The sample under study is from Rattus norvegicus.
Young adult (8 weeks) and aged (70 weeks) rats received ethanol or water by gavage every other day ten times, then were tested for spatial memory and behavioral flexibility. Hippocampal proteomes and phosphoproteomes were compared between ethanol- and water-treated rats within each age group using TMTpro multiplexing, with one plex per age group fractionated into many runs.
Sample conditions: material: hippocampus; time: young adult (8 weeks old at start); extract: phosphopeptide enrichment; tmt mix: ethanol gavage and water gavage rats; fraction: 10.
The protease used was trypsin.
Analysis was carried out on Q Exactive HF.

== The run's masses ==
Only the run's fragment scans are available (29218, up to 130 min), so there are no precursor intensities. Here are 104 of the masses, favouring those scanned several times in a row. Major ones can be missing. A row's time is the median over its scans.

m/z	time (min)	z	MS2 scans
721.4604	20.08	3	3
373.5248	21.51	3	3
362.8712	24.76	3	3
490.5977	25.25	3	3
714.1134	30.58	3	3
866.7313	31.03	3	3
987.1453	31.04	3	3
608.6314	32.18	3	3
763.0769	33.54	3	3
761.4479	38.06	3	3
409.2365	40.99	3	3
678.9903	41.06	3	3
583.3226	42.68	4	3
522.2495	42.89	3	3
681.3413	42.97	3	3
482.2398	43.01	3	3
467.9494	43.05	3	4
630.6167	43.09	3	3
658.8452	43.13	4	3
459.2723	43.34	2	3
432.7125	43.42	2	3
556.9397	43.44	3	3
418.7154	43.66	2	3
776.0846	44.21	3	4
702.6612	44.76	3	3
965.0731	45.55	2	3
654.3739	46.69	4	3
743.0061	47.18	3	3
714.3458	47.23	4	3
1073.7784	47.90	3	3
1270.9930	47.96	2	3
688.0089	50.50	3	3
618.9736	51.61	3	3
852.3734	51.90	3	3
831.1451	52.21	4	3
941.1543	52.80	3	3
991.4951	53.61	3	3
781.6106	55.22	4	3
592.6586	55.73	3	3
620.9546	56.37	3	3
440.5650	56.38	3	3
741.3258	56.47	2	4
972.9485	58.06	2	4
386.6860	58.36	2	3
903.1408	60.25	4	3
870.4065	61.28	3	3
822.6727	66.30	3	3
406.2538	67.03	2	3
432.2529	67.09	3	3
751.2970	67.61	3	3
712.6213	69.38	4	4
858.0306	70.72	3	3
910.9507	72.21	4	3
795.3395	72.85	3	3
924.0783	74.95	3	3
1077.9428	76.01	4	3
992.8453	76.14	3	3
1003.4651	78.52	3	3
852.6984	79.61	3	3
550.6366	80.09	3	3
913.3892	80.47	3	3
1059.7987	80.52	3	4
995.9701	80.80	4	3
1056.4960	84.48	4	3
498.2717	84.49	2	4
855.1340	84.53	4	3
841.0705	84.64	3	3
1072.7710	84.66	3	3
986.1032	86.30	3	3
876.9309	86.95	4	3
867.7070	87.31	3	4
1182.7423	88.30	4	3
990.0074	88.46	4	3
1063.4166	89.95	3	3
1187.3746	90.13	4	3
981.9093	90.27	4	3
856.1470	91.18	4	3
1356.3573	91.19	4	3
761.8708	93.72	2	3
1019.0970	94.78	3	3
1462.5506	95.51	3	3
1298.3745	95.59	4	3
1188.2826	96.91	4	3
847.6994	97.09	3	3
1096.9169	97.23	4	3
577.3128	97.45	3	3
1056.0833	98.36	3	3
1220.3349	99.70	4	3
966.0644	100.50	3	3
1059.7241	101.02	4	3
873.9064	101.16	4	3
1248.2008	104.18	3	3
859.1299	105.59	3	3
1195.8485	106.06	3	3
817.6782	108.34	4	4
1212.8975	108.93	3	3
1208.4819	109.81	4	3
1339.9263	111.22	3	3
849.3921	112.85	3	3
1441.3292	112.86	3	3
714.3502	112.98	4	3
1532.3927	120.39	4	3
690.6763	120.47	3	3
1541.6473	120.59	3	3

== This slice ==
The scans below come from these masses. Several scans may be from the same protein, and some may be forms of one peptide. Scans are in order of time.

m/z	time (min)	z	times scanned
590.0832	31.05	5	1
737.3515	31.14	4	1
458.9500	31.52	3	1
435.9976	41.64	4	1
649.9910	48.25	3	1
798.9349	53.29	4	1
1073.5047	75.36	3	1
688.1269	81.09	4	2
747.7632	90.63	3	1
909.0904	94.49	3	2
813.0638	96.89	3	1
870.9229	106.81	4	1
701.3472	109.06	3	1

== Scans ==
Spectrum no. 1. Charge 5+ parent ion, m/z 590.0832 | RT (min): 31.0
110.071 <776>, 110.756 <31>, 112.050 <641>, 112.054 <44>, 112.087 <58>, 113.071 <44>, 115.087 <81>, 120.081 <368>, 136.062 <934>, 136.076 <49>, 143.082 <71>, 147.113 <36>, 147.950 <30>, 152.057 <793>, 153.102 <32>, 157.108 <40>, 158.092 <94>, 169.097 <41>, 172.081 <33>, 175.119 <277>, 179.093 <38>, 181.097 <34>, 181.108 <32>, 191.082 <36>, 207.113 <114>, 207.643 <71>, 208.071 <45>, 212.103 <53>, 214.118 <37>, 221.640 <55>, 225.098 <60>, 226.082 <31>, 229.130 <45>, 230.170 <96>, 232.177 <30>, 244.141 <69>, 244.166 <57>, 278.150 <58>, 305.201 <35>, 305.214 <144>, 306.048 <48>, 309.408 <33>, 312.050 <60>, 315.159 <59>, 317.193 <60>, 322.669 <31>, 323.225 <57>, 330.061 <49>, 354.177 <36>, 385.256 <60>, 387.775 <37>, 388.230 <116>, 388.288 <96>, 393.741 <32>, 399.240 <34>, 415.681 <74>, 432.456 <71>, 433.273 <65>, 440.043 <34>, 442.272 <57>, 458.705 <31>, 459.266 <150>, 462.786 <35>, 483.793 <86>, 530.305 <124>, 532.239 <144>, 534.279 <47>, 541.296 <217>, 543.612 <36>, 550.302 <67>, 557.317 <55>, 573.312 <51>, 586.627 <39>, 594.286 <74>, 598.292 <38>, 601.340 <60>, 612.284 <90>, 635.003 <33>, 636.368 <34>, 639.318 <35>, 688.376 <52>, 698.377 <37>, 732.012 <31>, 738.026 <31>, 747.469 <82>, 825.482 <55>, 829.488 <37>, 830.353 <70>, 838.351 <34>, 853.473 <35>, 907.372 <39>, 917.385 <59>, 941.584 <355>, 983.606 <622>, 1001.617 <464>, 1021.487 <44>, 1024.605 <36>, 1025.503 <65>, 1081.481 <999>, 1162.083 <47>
Matched peaks: 110.07: H immonium, 112.09: R-NH3 immonium, 157.11: y(1)-H2O, 158.09: y(1)-NH3, 175.12: y(1), 221.64: b(1)++, 229.13: y(2)-NH3, 305.21: tag ion, 317.19: y(3), 322.67: b(3)++, 388.23: y(4), 442.27: b(1), 459.27: y(5), 530.31: y(6), 601.34: y(7), 688.38: y(8)
Plausible peptides:
1. (+304.21)-HSDSGSDSK(+304.21)HEASAS(+79.97)SSAAAAAAR: doubtful, 25%
2. (+304.21)-HSDSGSDSK(+304.21)HEASASS(+79.97)SAAAAAAR: doubtful, 20%
3. (+304.21)-HSDS(+79.97)GSDSK(+304.21)HEASASSSAAAAAAR: doubtful, 15%
4. (+304.21)-HS(+79.97)DSGSDSK(+304.21)HEASASSSAAAAAAR: doubtful, 10%
5. other: doubtful, 30%
Same sequence; the site is what is uncertain.
From: Protein bassoon (Bsn, O88778), if the peptide is right

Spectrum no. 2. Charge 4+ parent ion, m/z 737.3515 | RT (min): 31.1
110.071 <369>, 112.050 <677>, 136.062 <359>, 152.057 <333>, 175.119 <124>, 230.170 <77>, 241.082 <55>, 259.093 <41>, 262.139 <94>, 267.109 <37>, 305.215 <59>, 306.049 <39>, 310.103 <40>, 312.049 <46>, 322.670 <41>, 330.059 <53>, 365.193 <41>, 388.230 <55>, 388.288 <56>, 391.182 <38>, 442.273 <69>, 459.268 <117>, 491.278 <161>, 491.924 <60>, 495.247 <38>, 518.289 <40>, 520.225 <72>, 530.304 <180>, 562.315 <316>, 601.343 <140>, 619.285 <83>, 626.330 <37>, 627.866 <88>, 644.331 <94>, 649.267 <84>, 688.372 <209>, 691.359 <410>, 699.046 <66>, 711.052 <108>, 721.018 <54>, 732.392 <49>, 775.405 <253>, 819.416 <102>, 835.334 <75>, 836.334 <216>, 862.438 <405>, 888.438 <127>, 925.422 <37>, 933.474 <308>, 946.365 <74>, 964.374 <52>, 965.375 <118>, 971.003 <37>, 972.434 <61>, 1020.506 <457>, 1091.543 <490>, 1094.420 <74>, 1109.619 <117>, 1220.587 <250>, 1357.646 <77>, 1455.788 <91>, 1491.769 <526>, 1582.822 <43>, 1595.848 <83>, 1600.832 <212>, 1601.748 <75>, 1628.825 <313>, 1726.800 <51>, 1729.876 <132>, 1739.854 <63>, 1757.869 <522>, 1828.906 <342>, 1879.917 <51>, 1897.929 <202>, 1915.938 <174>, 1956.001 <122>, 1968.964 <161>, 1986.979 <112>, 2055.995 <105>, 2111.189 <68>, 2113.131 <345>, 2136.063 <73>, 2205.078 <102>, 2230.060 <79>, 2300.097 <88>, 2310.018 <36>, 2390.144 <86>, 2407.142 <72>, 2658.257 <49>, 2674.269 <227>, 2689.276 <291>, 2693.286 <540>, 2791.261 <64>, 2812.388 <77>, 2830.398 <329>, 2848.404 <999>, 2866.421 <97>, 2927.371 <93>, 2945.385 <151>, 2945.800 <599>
Matched peaks: 110.07: H immonium, 175.12: y(1), 305.22: tag ion, 322.67: b(3)++, 388.23: y(4), 442.27: b(1), 459.27: y(5), 530.30: y(6), 601.34: y(7), 619.29: b(11)+++, 626.33: y(17)+++, 644.33: b(3), 688.37: y(8), 775.41: y(9), 862.44: y(10), 933.47: y(11), 972.43: b(7)-H3PO4, 1020.51: y(12), 1091.54: y(13), 1220.59: y(14), 1357.65: y(15), 1491.77: b(9)-H3PO4, 1628.83: b(10)-H3PO4, 1726.80: b(10), 1757.87: b(11)-H3PO4, 1828.91: b(12)-H3PO4, 1915.94: b(13)-H3PO4, 1986.98: b(14)-H3PO4, 2136.06: y(20), 2205.08: y(21)-H3PO4, 2390.14: b(19)-H3PO4, 2407.14: y(23)-H3PO4
Plausible peptides:
1. (+304.21)-HSDS(+79.97)GSDSK(+304.21)HEASASSSAAAAAAR: fairly confident, 85%
2. (+304.21)-HSDSGS(+79.97)DSK(+304.21)HEASASSSAAAAAAR: doubtful, 10%
3. (+304.21)-HSDSGSDS(+79.97)K(+304.21)HEASASSSAAAAAAR: doubtful, 5%
Same sequence; the site is what is uncertain.
From: Protein bassoon (Bsn, O88778)

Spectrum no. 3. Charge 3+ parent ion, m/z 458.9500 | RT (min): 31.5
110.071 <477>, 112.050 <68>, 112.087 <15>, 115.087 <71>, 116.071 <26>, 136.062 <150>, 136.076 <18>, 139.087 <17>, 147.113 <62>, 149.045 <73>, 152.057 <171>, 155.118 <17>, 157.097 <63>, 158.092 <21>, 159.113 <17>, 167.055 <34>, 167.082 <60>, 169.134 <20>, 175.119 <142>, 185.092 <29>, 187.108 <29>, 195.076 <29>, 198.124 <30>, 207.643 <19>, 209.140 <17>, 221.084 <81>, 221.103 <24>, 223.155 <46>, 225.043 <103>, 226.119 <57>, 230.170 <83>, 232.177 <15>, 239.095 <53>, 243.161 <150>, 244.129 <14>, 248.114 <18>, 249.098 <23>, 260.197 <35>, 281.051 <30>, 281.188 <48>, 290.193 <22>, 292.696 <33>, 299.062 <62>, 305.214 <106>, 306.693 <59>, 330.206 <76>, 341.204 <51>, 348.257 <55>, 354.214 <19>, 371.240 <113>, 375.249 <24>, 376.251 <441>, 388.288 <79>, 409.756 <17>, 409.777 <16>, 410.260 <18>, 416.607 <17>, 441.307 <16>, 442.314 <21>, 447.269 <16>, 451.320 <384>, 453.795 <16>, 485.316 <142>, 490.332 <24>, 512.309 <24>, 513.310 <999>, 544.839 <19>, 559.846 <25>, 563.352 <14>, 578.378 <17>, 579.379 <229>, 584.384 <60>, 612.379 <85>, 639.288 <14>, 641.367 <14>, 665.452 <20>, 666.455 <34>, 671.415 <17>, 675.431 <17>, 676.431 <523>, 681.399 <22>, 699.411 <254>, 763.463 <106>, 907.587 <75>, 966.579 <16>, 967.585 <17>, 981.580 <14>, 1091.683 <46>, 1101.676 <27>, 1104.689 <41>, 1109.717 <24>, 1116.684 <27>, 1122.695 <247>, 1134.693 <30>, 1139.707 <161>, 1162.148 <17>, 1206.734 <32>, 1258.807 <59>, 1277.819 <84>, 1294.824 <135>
Matched peaks: 110.07: H immonium, 157.10: int SP-CO, 159.11: int VS-CO, 167.08: int SP-H2O, 185.09: int SP, 187.11: int VS, 198.12: int PQ-CO, 226.12: int PQ, 290.19: y(2)++, 305.21: tag ion, 306.69: b(3)++, 330.21: y(3)-NH3++, 341.20: b(4)-H2O++, 348.26: a(1), 376.25: b(1), 451.32: y(1), 485.32: a(2), 513.31: b(2), 579.38: y(2), 584.38: a(3), 612.38: b(3), 671.42: a(4), 676.43: y(3), 681.40: b(4)-H2O, 699.41: b(4), 763.46: y(4), 981.58: y(6)-H2O
Plausible peptides:
1. (+304.21)-AHVSPQK(+304.21): confident, 99%
From: Protein bassoon (Bsn, O88778)

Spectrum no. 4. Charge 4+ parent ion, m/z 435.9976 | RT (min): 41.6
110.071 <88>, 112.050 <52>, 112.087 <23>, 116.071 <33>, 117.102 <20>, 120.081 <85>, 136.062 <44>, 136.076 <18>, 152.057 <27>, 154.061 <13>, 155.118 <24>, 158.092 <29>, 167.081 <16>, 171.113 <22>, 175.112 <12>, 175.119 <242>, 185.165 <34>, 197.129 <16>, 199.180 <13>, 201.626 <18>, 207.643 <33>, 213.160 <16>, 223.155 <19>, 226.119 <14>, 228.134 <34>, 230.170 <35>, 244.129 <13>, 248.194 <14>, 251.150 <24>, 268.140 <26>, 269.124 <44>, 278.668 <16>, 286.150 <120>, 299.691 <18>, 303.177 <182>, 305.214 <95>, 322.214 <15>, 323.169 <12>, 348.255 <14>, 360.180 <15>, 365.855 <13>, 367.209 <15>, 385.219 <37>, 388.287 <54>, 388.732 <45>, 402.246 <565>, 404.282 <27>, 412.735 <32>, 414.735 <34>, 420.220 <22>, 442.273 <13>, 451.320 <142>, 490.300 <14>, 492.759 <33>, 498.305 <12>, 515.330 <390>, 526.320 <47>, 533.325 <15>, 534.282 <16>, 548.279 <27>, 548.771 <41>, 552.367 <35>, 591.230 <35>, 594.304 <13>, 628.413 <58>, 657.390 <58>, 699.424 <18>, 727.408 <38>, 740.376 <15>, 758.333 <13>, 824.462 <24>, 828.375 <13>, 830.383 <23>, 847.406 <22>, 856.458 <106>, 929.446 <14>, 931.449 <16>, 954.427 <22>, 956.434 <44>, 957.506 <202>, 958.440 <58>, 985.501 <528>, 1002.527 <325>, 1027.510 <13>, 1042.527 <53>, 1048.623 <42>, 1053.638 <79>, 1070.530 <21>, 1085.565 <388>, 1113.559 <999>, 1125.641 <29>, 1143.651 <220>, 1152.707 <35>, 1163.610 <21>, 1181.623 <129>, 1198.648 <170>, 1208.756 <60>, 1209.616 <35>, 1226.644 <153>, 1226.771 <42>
Matched peaks: 110.07: H immonium, 112.09: R-NH3 immonium, 158.09: y(1)-NH3, 175.12: y(1), 185.17: int LV-CO, 201.63: y(3)++, 213.16: int LV, 228.13: int VQ, 286.15: y(2)-NH3, 299.69: b(2)++, 303.18: y(2), 305.21: tag ion, 385.22: y(3)-NH3, 402.25: y(3), 420.22: b(4)-NH3++, 442.27: b(1), 498.31: y(4)-NH3, 515.33: y(4), 548.28: b(6)-H2O++, 548.77: b(6)-NH3++, 628.41: y(5), 699.42: a(3), 856.46: b(4), 957.51: a(5), 985.50: b(5), 1085.57: a(6), 1113.56: b(6), 1198.65: a(7), 1209.62: b(7)-NH3, 1226.64: b(7)
Plausible peptides:
1. (+304.21)-HREEEQLLVQR: confident, 99%
From: Protein bassoon (Bsn, O88778)

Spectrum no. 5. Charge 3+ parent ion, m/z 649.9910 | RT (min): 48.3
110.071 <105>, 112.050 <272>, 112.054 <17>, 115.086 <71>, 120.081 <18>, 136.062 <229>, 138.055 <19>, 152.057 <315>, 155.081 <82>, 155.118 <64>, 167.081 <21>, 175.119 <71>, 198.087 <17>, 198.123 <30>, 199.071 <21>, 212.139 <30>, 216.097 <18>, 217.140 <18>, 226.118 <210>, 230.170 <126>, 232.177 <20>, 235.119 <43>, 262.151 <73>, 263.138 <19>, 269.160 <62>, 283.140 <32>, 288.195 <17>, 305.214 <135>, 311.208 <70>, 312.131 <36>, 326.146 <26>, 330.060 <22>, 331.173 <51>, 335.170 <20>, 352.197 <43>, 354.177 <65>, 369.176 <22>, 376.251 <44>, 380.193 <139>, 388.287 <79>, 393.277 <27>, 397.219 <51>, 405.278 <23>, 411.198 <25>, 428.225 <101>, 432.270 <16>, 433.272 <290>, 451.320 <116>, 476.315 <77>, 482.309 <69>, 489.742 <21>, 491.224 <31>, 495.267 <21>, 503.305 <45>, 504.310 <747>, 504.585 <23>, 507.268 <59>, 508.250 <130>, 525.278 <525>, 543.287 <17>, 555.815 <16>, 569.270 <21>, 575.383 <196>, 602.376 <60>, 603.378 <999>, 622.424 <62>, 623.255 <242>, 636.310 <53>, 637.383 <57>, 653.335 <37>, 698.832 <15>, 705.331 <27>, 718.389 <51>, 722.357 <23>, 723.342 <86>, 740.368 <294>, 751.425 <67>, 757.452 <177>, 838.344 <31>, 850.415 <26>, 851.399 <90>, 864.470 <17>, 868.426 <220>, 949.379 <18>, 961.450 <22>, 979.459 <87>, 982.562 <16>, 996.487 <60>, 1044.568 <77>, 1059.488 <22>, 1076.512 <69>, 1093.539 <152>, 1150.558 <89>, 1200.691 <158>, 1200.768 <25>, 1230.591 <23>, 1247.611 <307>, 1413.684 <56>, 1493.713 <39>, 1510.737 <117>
Matched peaks: 155.08: int PG, 175.12: y(1), 198.09: int QS-H2O, 198.12: int PQ-CO, 216.10: int QS, 226.12: int PQ, 262.15: y(2), 283.14: int GPQ, 305.21: tag ion, 312.13: y(5)++, 331.17: y(3)-H3PO4, 354.18: int PQQ, 380.19: int PGPQ, 405.28: a(1), 411.20: int GPQQ, 428.23: y(4)-H3PO4, 433.27: b(1), 476.32: a(2), 504.31: b(2), 508.25: int PGPQQ, 525.28: y(5)-H3PO4, 569.27: int PQQSQ, 575.38: a(3), 603.38: b(3), 623.26: y(5), 653.34: y(6)-H3PO4, 740.37: y(7)-H3PO4, 757.45: b(5), 838.34: y(7), 868.43: y(8)-H3PO4, 949.38: y(8)-NH3, 982.56: b(7), 996.49: y(9)-H3PO4, 1093.54: y(10)-H3PO4, 1150.56: y(11)-H3PO4, 1247.61: y(12)-H3PO4
Plausible peptides:
1. (+304.21)-QAVPGPQQSQPPS(+79.97)SR: fairly confident, 95%
From: Protein bassoon (Bsn, O88778)

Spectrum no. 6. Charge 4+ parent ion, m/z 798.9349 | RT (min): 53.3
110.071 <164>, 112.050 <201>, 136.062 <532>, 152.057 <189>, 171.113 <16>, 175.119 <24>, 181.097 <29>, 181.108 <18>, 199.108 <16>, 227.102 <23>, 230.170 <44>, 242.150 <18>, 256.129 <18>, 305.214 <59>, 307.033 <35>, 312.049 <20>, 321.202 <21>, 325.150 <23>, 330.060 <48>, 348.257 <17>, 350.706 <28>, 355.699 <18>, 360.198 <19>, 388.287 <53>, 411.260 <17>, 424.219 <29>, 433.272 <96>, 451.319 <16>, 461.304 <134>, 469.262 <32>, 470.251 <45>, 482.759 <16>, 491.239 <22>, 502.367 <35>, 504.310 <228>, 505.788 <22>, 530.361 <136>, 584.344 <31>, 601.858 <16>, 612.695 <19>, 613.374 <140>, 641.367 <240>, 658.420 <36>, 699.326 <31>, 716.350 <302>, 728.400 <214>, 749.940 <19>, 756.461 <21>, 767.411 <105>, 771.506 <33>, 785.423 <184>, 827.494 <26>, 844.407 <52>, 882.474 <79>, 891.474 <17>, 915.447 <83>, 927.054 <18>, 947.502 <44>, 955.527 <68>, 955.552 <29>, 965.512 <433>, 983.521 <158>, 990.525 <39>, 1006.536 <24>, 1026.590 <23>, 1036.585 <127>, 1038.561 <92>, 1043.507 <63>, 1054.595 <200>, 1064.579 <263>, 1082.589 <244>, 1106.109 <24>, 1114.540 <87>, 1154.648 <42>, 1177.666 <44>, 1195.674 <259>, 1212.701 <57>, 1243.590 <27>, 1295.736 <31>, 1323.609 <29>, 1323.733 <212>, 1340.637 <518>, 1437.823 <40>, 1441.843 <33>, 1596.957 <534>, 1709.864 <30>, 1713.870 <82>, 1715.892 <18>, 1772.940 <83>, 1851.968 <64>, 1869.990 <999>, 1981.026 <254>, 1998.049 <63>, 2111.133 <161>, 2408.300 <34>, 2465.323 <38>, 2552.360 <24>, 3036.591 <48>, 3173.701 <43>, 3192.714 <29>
Matched peaks: 110.07: H immonium, 171.11: int PT-CO, 175.12: y(1), 181.10: int PT-H2O, 199.11: int PT, 227.10: int PE, 242.15: int LQ, 256.13: int GPT, 305.21: tag ion, 355.70: b(4)-H2O++, 360.20: y(3), 411.26: int PTVL, 433.27: b(1), 491.24: y(4), 502.37: int PK(+304.21)-CO, 504.31: b(2), 530.36: int PK(+304.21), 613.37: a(3), 641.37: b(3), 658.42: int QPK(+304.21), 699.33: y(6)-NH3, 716.35: y(6), 728.40: b(4), 756.46: int PK(+304.21)PE, 767.41: b(5)-H2O, 771.51: int LQPK(+304.21), 785.42: b(5), 827.49: int PK(+304.21)PEA, 844.41: y(7), 882.47: b(6), 915.45: y(8), 927.05: b(12)++, 955.53: a(7), 955.55: int PK(+304.21)PEAQ, 965.51: b(7)-H2O, 983.52: b(7), 990.53: y(15)-H2O++, 1043.51: y(9), 1054.60: a(8), 1064.58: b(8)-H2O, 1082.59: b(8), 1114.54: y(10), 1177.67: b(9)-H2O, 1195.67: b(9), 1243.59: y(11), 1295.74: a(10), 1323.61: y(12)-NH3, 1323.73: b(10), 1340.64: y(12), 1772.94: y(13), 1851.97: y(14)-H2O, 1869.99: y(14), 1981.03: y(15)-NH3, 1998.05: y(15), 2111.13: y(16), 2408.30: y(19), 2465.32: y(20), 2552.36: y(21), 3192.71: parent
Plausible peptides:
1. (+304.21)-QAHSGPTVLQPK(+304.21)PEAQAQPQMQGR: confident, 99%
From: Protein bassoon (Bsn, O88778)

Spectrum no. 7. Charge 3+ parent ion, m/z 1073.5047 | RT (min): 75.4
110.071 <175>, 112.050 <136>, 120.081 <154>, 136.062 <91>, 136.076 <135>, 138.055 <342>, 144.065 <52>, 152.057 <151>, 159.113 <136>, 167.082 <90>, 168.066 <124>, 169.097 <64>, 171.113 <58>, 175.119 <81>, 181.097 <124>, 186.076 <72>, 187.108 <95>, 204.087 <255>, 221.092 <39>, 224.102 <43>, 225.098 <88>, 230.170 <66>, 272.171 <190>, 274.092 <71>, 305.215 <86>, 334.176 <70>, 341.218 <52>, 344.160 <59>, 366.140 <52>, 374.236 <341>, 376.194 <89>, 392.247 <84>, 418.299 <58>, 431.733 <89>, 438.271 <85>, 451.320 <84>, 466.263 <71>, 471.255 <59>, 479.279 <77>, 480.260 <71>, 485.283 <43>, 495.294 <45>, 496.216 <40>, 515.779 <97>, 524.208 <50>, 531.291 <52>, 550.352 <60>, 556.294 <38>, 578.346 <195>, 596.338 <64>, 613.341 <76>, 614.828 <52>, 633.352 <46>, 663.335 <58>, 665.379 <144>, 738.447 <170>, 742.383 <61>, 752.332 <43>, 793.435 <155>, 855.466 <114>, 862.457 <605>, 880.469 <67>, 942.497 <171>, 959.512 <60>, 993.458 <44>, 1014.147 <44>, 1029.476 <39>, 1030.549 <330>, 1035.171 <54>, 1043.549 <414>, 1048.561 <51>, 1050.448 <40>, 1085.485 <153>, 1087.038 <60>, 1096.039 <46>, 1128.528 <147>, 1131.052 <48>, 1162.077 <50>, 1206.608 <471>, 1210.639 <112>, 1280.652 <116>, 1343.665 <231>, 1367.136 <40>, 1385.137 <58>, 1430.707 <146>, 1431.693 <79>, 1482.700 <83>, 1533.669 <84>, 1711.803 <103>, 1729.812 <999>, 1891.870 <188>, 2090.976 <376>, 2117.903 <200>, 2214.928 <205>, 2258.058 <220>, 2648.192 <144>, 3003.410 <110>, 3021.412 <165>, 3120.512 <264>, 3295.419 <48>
Matched peaks: 110.07: H immonium, 136.08: Y immonium, 159.11: int SV-CO, 169.10: int PA, 175.12: y(1), 187.11: int SV, 225.10: int SH, 272.17: y(2), 305.22: tag ion, 392.25: b(1), 479.28: b(2), 485.28: y(4), 524.21: int PSDSH, 550.35: a(3), 578.35: b(3), 613.34: y(5), 663.34: y(11)-H2O++, 665.38: b(4), 742.38: y(6), 793.44: b(5), 855.47: y(7), 862.46: b(6)-H3PO4, 942.50: y(8), 959.51: b(7)-H3PO4, 1030.55: b(8)-H3PO4, 1043.55: y(9), 1128.53: b(8), 1206.61: y(10), 1343.67: y(11), 1430.71: y(12), 1711.80: y(15)-H2O, 1729.81: y(15), 2090.98: y(18)
Plausible peptides:
1. (+304.21)-SSVSQS(+79.97)PAPTYPSDSHYTSLEQNVPR: confident, 99%
From: Protein bassoon (Bsn, O88778)

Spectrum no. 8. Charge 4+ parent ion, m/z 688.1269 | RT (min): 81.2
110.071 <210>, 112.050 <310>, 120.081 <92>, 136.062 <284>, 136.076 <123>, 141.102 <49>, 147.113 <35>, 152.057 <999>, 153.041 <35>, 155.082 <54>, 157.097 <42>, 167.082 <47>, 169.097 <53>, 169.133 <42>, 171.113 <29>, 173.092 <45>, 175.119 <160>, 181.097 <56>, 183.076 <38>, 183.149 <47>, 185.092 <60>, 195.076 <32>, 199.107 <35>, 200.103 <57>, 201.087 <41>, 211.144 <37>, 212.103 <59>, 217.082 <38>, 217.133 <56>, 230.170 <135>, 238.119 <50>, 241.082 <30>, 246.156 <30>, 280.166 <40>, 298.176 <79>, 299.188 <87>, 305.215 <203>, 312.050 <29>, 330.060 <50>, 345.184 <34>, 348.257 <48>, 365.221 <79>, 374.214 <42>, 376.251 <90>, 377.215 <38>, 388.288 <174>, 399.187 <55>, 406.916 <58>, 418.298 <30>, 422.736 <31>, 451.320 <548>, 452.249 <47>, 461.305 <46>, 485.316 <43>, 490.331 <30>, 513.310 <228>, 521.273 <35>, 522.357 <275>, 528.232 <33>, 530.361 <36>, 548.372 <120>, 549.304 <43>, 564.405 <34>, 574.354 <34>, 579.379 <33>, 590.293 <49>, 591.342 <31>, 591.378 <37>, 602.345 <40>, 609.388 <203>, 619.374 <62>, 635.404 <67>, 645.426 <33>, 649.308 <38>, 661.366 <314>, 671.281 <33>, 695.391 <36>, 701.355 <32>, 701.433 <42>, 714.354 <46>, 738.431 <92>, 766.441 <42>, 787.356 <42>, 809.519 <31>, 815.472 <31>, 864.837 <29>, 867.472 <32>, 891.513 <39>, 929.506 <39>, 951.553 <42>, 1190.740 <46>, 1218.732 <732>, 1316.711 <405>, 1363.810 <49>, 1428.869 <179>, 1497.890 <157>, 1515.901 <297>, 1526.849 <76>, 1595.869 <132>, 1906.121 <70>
Matched peaks: 280.17: int PLS-H2O, 298.18: int PLS, 305.22: tag ion, 399.19: int PTAE, 451.32: y(1), 522.36: y(2), 528.23: int PTAEE, 574.35: b(3)-H3PO4, 591.38: y(3)-H2O, 609.39: y(3), 738.43: y(4), 787.36: b(4), 867.47: y(5), 1218.73: b(6)-H3PO4, 1316.71: b(6), 1428.87: b(8)-H3PO4, 1515.90: b(9)-H3PO4, 1526.85: b(8), 1595.87: b(9)-H2O
Plausible peptides:
1. (+304.21)-SLS(+79.97)DPK(+304.21)PLSPTAEESAK(+304.21): leaning, 75%
2. (+304.21)-S(+79.97)LSDPK(+304.21)PLSPTAEESAK(+304.21): doubtful, 25%
Same sequence; the site is what is uncertain.
From: Protein bassoon (Bsn, O88778)

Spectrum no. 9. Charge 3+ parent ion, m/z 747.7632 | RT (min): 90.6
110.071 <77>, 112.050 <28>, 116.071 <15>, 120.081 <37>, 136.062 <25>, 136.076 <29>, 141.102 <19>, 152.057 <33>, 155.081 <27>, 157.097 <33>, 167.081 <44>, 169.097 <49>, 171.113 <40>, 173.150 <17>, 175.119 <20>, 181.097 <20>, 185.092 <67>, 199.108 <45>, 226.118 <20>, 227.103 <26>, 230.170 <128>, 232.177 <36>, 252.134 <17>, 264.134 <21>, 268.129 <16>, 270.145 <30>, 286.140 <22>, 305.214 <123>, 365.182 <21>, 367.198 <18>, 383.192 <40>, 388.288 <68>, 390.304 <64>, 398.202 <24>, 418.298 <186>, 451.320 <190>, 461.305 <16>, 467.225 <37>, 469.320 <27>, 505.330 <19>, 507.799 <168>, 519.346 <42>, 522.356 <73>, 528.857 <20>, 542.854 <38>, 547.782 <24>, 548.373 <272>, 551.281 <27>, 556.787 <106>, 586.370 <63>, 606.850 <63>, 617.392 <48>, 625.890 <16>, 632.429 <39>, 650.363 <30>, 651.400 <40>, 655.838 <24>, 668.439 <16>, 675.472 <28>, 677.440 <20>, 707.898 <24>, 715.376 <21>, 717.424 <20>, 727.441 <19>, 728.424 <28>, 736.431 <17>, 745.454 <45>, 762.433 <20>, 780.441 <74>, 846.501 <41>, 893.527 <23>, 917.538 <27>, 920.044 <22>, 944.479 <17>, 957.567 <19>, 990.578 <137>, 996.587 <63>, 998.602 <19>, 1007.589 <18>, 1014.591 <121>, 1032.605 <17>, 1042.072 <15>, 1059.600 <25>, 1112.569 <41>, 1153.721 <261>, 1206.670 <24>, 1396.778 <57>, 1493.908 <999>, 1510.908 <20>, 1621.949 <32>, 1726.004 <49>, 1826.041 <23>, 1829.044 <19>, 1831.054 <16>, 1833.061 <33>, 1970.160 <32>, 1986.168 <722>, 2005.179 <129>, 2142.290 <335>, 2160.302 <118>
Matched peaks: 120.08: F immonium, 305.21: tag ion, 390.30: a(1), 418.30: b(1), 451.32: y(1), 469.32: b(3)++, 505.33: b(2), 522.36: y(2), 542.85: b(4)++, 625.89: b(6)-H3PO4++, 651.40: y(3), 762.43: y(4)-H2O, 780.44: y(4), 893.53: y(5), 990.58: y(6), 1059.60: y(7)-H3PO4, 1153.72: b(5)-H3PO4, 1206.67: y(8)-H3PO4, 1621.95: b(9)-H3PO4, 1726.00: y(10)-H3PO4
Plausible peptides:
1. (+304.21)-ISK(+304.21)FS(+79.97)PIEEAK(+304.21): confident, 99%
From: Protein bassoon (Bsn, O88778)

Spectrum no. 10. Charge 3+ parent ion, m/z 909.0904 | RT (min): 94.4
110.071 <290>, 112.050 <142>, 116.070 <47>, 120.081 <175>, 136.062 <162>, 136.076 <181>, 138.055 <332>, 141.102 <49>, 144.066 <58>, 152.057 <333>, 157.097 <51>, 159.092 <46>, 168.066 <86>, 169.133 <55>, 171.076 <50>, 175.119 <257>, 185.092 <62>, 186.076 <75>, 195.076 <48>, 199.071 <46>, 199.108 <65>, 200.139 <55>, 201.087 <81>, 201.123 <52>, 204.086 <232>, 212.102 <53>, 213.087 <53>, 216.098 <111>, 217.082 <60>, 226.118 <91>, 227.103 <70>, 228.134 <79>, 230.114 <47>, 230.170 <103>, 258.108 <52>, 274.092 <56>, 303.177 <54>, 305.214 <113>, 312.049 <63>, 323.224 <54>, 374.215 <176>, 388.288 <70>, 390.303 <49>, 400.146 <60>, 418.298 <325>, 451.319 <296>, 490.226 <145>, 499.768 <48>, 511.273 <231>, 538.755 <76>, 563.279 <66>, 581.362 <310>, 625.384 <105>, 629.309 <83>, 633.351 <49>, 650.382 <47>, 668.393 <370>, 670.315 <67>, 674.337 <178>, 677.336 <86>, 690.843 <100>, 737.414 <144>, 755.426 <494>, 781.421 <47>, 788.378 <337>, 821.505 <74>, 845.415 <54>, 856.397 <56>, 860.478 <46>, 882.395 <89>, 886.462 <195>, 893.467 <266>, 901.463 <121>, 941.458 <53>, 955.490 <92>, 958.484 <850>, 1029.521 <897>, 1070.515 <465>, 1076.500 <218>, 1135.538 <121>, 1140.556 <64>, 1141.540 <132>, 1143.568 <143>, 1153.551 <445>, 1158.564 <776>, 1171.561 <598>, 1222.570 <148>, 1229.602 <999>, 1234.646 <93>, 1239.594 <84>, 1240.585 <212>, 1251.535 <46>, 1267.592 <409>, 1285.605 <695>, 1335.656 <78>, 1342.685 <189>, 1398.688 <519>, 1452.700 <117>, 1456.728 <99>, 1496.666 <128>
Matched peaks: 110.07: H immonium, 136.08: Y immonium, 175.12: y(1), 199.07: int DT-H2O, 200.14: int NL-CO, 201.09: int AE, 216.10: int TN, 217.08: int DT, 228.13: int NL, 258.11: int EAG, 303.18: y(2), 305.21: tag ion, 374.22: y(3), 390.30: a(1), 418.30: b(1), 511.27: y(4), 581.36: b(2), 650.38: b(3)-H2O, 668.39: b(3), 674.34: y(5), 737.41: b(4)-H2O, 755.43: b(4), 788.38: y(6), 886.46: b(5), 901.46: y(7), 941.46: y(8)-NH3, 955.49: b(6)-H3PO4, 958.48: y(8), 1029.52: y(9), 1070.52: b(7)-H3PO4, 1140.56: y(10)-H2O, 1141.54: y(10)-NH3, 1158.56: y(10), 1171.56: b(8)-H3PO4, 1229.60: y(11), 1251.54: b(8)-H2O, 1285.61: b(9)-H3PO4, 1342.69: y(12), 1398.69: b(10)-H3PO4, 1456.73: y(13), 1496.67: b(10)
Plausible peptides:
1. (+304.21)-LYSSMS(+79.97)DTNLAEAGLNYHAQR: fairly confident, 95%
2. (+304.21)-LYSSMSDT(+79.97)NLAEAGLNYHAQR: doubtful, 5%
Same sequence; the site is what is uncertain.
From: Protein bassoon (Bsn, O88778)

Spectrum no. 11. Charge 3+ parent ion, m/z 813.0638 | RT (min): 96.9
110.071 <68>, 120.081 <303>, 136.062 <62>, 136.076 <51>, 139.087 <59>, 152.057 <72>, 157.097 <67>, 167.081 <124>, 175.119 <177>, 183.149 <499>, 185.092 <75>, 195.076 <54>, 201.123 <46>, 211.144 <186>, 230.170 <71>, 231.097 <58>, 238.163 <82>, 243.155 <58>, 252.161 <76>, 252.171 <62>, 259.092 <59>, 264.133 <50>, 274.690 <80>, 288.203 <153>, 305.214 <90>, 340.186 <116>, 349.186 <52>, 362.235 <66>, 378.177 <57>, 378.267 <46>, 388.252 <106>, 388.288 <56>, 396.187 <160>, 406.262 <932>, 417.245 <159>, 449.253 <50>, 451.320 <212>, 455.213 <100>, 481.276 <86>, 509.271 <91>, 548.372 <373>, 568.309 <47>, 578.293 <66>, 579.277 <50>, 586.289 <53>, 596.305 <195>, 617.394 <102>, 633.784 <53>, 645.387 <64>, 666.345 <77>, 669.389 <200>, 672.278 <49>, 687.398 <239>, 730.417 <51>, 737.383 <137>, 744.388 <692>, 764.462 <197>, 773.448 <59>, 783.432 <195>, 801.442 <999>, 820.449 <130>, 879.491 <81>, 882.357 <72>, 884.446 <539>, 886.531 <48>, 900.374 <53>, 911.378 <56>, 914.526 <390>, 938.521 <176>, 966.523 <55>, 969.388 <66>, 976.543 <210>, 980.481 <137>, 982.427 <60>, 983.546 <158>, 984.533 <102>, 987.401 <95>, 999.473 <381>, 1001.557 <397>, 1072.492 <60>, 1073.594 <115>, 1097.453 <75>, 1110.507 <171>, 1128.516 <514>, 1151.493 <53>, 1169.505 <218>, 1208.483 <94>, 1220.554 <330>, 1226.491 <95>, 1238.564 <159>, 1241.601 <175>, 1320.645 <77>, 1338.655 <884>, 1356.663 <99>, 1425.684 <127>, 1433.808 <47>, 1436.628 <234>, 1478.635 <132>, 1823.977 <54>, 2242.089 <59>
Matched peaks: 157.10: int PS-CO, 167.08: int PS-H2O, 175.12: y(1), 183.15: int PI-CO, 185.09: int PS, 201.12: int LS, 211.14: int PI, 231.10: int TE, 259.09: int EE, 288.20: y(2), 305.21: tag ion, 340.19: int PIE, 378.27: a(1), 396.19: int PPSN, 406.26: b(1), 417.25: y(3), 455.21: int PIED, 509.27: int PPSNL, 596.31: int PPSNLS, 669.39: b(4)-H2O, 687.40: b(4), 744.39: y(6), 773.45: a(5), 783.43: b(5)-H2O, 801.44: b(5), 884.45: y(8)-H3PO4, 886.53: a(6), 911.38: y(7), 914.53: b(6), 982.43: y(8), 983.55: b(7)-H2O, 984.53: b(7)-NH3, 999.47: y(9)-H3PO4, 1001.56: b(7), 1097.45: y(9), 1128.52: y(10)-H3PO4, 1208.48: y(10)-H2O, 1226.49: y(10), 1241.60: y(11)-H3PO4, 1338.66: y(12)-H3PO4, 1425.68: y(13)-H3PO4, 1436.63: y(12)
Plausible peptides:
1. (+304.21)-TPPSNLSPIEDAS(+79.97)PTEELR: confident, 99%
From: Protein bassoon (Bsn, O88778) (or a close relative)

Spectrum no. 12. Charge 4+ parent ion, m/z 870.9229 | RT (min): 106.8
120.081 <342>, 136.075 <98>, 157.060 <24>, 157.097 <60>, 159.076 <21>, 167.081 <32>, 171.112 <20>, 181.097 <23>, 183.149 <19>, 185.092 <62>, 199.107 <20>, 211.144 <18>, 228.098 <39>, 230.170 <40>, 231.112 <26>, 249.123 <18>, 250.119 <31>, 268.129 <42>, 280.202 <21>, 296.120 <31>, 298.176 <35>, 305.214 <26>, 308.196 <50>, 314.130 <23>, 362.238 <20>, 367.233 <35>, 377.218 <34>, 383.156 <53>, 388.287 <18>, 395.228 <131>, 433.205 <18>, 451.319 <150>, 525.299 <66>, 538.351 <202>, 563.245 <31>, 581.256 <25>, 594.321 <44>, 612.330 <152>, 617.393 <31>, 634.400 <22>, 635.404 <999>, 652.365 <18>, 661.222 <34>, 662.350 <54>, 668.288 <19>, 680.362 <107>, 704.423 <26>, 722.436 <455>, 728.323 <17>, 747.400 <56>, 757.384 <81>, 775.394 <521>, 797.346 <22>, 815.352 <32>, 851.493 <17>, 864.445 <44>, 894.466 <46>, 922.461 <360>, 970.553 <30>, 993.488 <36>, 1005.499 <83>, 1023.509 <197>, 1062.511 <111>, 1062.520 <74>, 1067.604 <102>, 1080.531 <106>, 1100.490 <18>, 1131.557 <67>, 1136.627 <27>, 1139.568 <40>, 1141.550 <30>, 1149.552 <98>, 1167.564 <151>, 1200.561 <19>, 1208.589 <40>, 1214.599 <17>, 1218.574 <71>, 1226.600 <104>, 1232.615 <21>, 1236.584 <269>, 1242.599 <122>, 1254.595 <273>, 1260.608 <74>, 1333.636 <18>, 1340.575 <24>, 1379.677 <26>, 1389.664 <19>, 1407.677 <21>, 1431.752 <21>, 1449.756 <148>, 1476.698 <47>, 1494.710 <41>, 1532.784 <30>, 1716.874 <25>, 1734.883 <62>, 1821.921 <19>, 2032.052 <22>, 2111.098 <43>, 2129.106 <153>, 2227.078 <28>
Matched peaks: 120.08: F immonium, 136.08: Y immonium, 157.10: int SP-CO, 159.08: int TG, 167.08: int SP-H2O, 171.11: int TP-CO, 181.10: int TP-H2O, 183.15: int PL-CO, 185.09: int SP, 199.11: int TP, 211.14: int PL, 231.11: int FT-H2O, 249.12: int FT, 298.18: int PLS, 305.21: tag ion, 308.20: int PPL, 362.24: b(1), 395.23: int SPPL, 433.21: int PTFS, 451.32: y(1), 525.30: b(2), 538.35: y(2), 594.32: b(3)-H2O, 612.33: b(3), 617.39: y(3)-H2O, 635.40: y(3), 704.42: y(4)-H2O, 722.44: y(4), 747.40: a(4), 757.38: b(4)-H2O, 775.39: b(4), 851.49: y(5)-H2O, 894.47: a(5), 922.46: b(5), 970.55: y(6), 1005.50: b(6)-H2O, 1023.51: b(6), 1062.52: b(7)-H2O, 1067.60: y(7), 1080.53: b(7), 1136.63: y(8)-H3PO4, 1139.57: a(8), 1149.55: b(8)-H2O, 1167.56: b(8), 1226.60: a(9), 1236.58: b(9)-H2O, 1254.60: b(9), 1333.64: b(10)-H2O, 1449.76: y(11)-H3PO4, 1734.88: y(14)-H3PO4, 1821.92: y(15)-H3PO4, 2032.05: y(17)-H3PO4, 2129.11: y(18)-H3PO4, 2227.08: y(18)
Plausible peptides:
1. (+304.21)-GYSYFTGSSPPLSPSTPSES(+79.97)PTFSPSK(+304.21): leaning, 80%
2. (+304.21)-GYSYFTGSSPPLSPSTPS(+79.97)ESPTFSPSK(+304.21): doubtful, 10%
Same sequence; the site is what is uncertain.
From: Protein bassoon (Bsn, O88778)

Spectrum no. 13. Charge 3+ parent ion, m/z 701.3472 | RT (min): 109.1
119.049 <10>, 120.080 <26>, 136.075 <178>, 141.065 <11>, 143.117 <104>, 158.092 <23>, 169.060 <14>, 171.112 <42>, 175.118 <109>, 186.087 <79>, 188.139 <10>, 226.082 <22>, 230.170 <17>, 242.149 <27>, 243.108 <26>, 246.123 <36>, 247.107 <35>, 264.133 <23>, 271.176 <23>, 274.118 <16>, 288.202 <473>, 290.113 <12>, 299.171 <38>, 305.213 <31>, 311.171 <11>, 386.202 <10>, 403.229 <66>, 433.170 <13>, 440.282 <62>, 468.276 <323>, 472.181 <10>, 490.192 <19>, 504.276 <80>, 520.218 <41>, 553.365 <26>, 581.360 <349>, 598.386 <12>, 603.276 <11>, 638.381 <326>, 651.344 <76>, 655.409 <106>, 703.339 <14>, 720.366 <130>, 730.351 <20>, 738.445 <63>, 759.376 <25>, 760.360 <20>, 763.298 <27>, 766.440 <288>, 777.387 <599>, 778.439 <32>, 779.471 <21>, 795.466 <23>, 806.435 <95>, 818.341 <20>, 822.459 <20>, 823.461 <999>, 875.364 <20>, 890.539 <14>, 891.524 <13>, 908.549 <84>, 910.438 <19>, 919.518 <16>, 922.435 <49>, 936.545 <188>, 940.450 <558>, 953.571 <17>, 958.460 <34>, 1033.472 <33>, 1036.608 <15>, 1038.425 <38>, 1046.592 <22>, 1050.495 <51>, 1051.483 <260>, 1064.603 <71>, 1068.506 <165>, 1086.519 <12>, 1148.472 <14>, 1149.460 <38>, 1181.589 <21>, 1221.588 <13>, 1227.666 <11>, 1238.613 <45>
Matched peaks: 120.08: F immonium, 136.08: Y immonium, 143.12: int LG-CO, 158.09: y(1)-NH3, 171.11: int LG, 175.12: y(1), 186.09: int GQ, 242.15: int LQ, 243.11: int GQG, 271.18: y(2)-NH3, 288.20: y(2), 299.17: int LGQ, 305.21: tag ion, 386.20: y(3)-NH3, 403.23: y(3), 440.28: a(1), 468.28: b(1), 504.28: y(4), 553.37: a(2), 581.36: b(2), 638.38: b(3), 651.34: y(5), 720.37: y(6)-H3PO4, 738.45: a(4), 766.44: b(4), 777.39: y(7)-H3PO4, 795.47: a(5), 806.44: b(5)-NH3, 818.34: y(6), 823.46: b(5), 875.36: y(7), 908.55: a(6), 919.52: b(6)-NH3, 936.55: b(6), 940.45: y(8)-H3PO4, 1036.61: a(7), 1038.43: y(8), 1046.59: b(7)-H2O, 1064.60: b(7), 1068.51: y(9)-H3PO4, 1148.47: y(9)-H2O, 1149.46: y(9)-NH3, 1181.59: y(10)-H3PO4, 1227.67: b(8), 1238.61: y(11)-H3PO4
Plausible peptides:
1. (+304.21)-YLGQGLQYGS(+79.97)FTDLR: confident, 99%
From: Protein bassoon (Bsn, O88778)

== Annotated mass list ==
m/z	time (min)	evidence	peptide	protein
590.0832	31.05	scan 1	(+304.21)-HSDSGSDSK(+304.21)HEASAS(+79.97)SSAAAAAAR (only a guess)	Bsn, if the peptide is right
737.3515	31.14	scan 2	(+304.21)-HSDS(+79.97)GSDSK(+304.21)HEASASSSAAAAAAR (site uncertain)	Bsn
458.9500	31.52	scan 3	(+304.21)-AHVSPQK(+304.21)	Bsn
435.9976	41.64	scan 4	(+304.21)-HREEEQLLVQR	Bsn
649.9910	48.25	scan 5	(+304.21)-QAVPGPQQSQPPS(+79.97)SR	Bsn
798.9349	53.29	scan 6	(+304.21)-QAHSGPTVLQPK(+304.21)PEAQAQPQMQGR	Bsn
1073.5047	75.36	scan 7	(+304.21)-SSVSQS(+79.97)PAPTYPSDSHYTSLEQNVPR	Bsn
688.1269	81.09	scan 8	(+304.21)-SLS(+79.97)DPK(+304.21)PLSPTAEESAK(+304.21) (site uncertain)	Bsn
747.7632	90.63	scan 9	(+304.21)-ISK(+304.21)FS(+79.97)PIEEAK(+304.21)	Bsn
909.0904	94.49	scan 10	(+304.21)-LYSSMS(+79.97)DTNLAEAGLNYHAQR (site uncertain)	Bsn
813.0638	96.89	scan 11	(+304.21)-TPPSNLSPIEDAS(+79.97)PTEELR	Bsn (or a close relative)
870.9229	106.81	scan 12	(+304.21)-GYSYFTGSSPPLSPSTPSES(+79.97)PTFSPSK(+304.21) (site uncertain)	Bsn
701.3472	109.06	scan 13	(+304.21)-YLGQGLQYGS(+79.97)FTDLR	Bsn

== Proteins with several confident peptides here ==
- Scans 2, 3, 4, 5, 6, 7, 8, 9, 10, 11, 12 and 13: 12 peptides of Protein bassoon (Bsn, O88778). These scans cover residues 1087-1105, 1462-1488, 1973-1993, 2025-2039, 2398-2408, 2630-2653, 2814-2820, 2843-2859, 3198-3223, 3364-3374 and 3722-3760 of its 3938 residues. 1 of the peptides could also come from a close relative. Scan 1 may belong here too.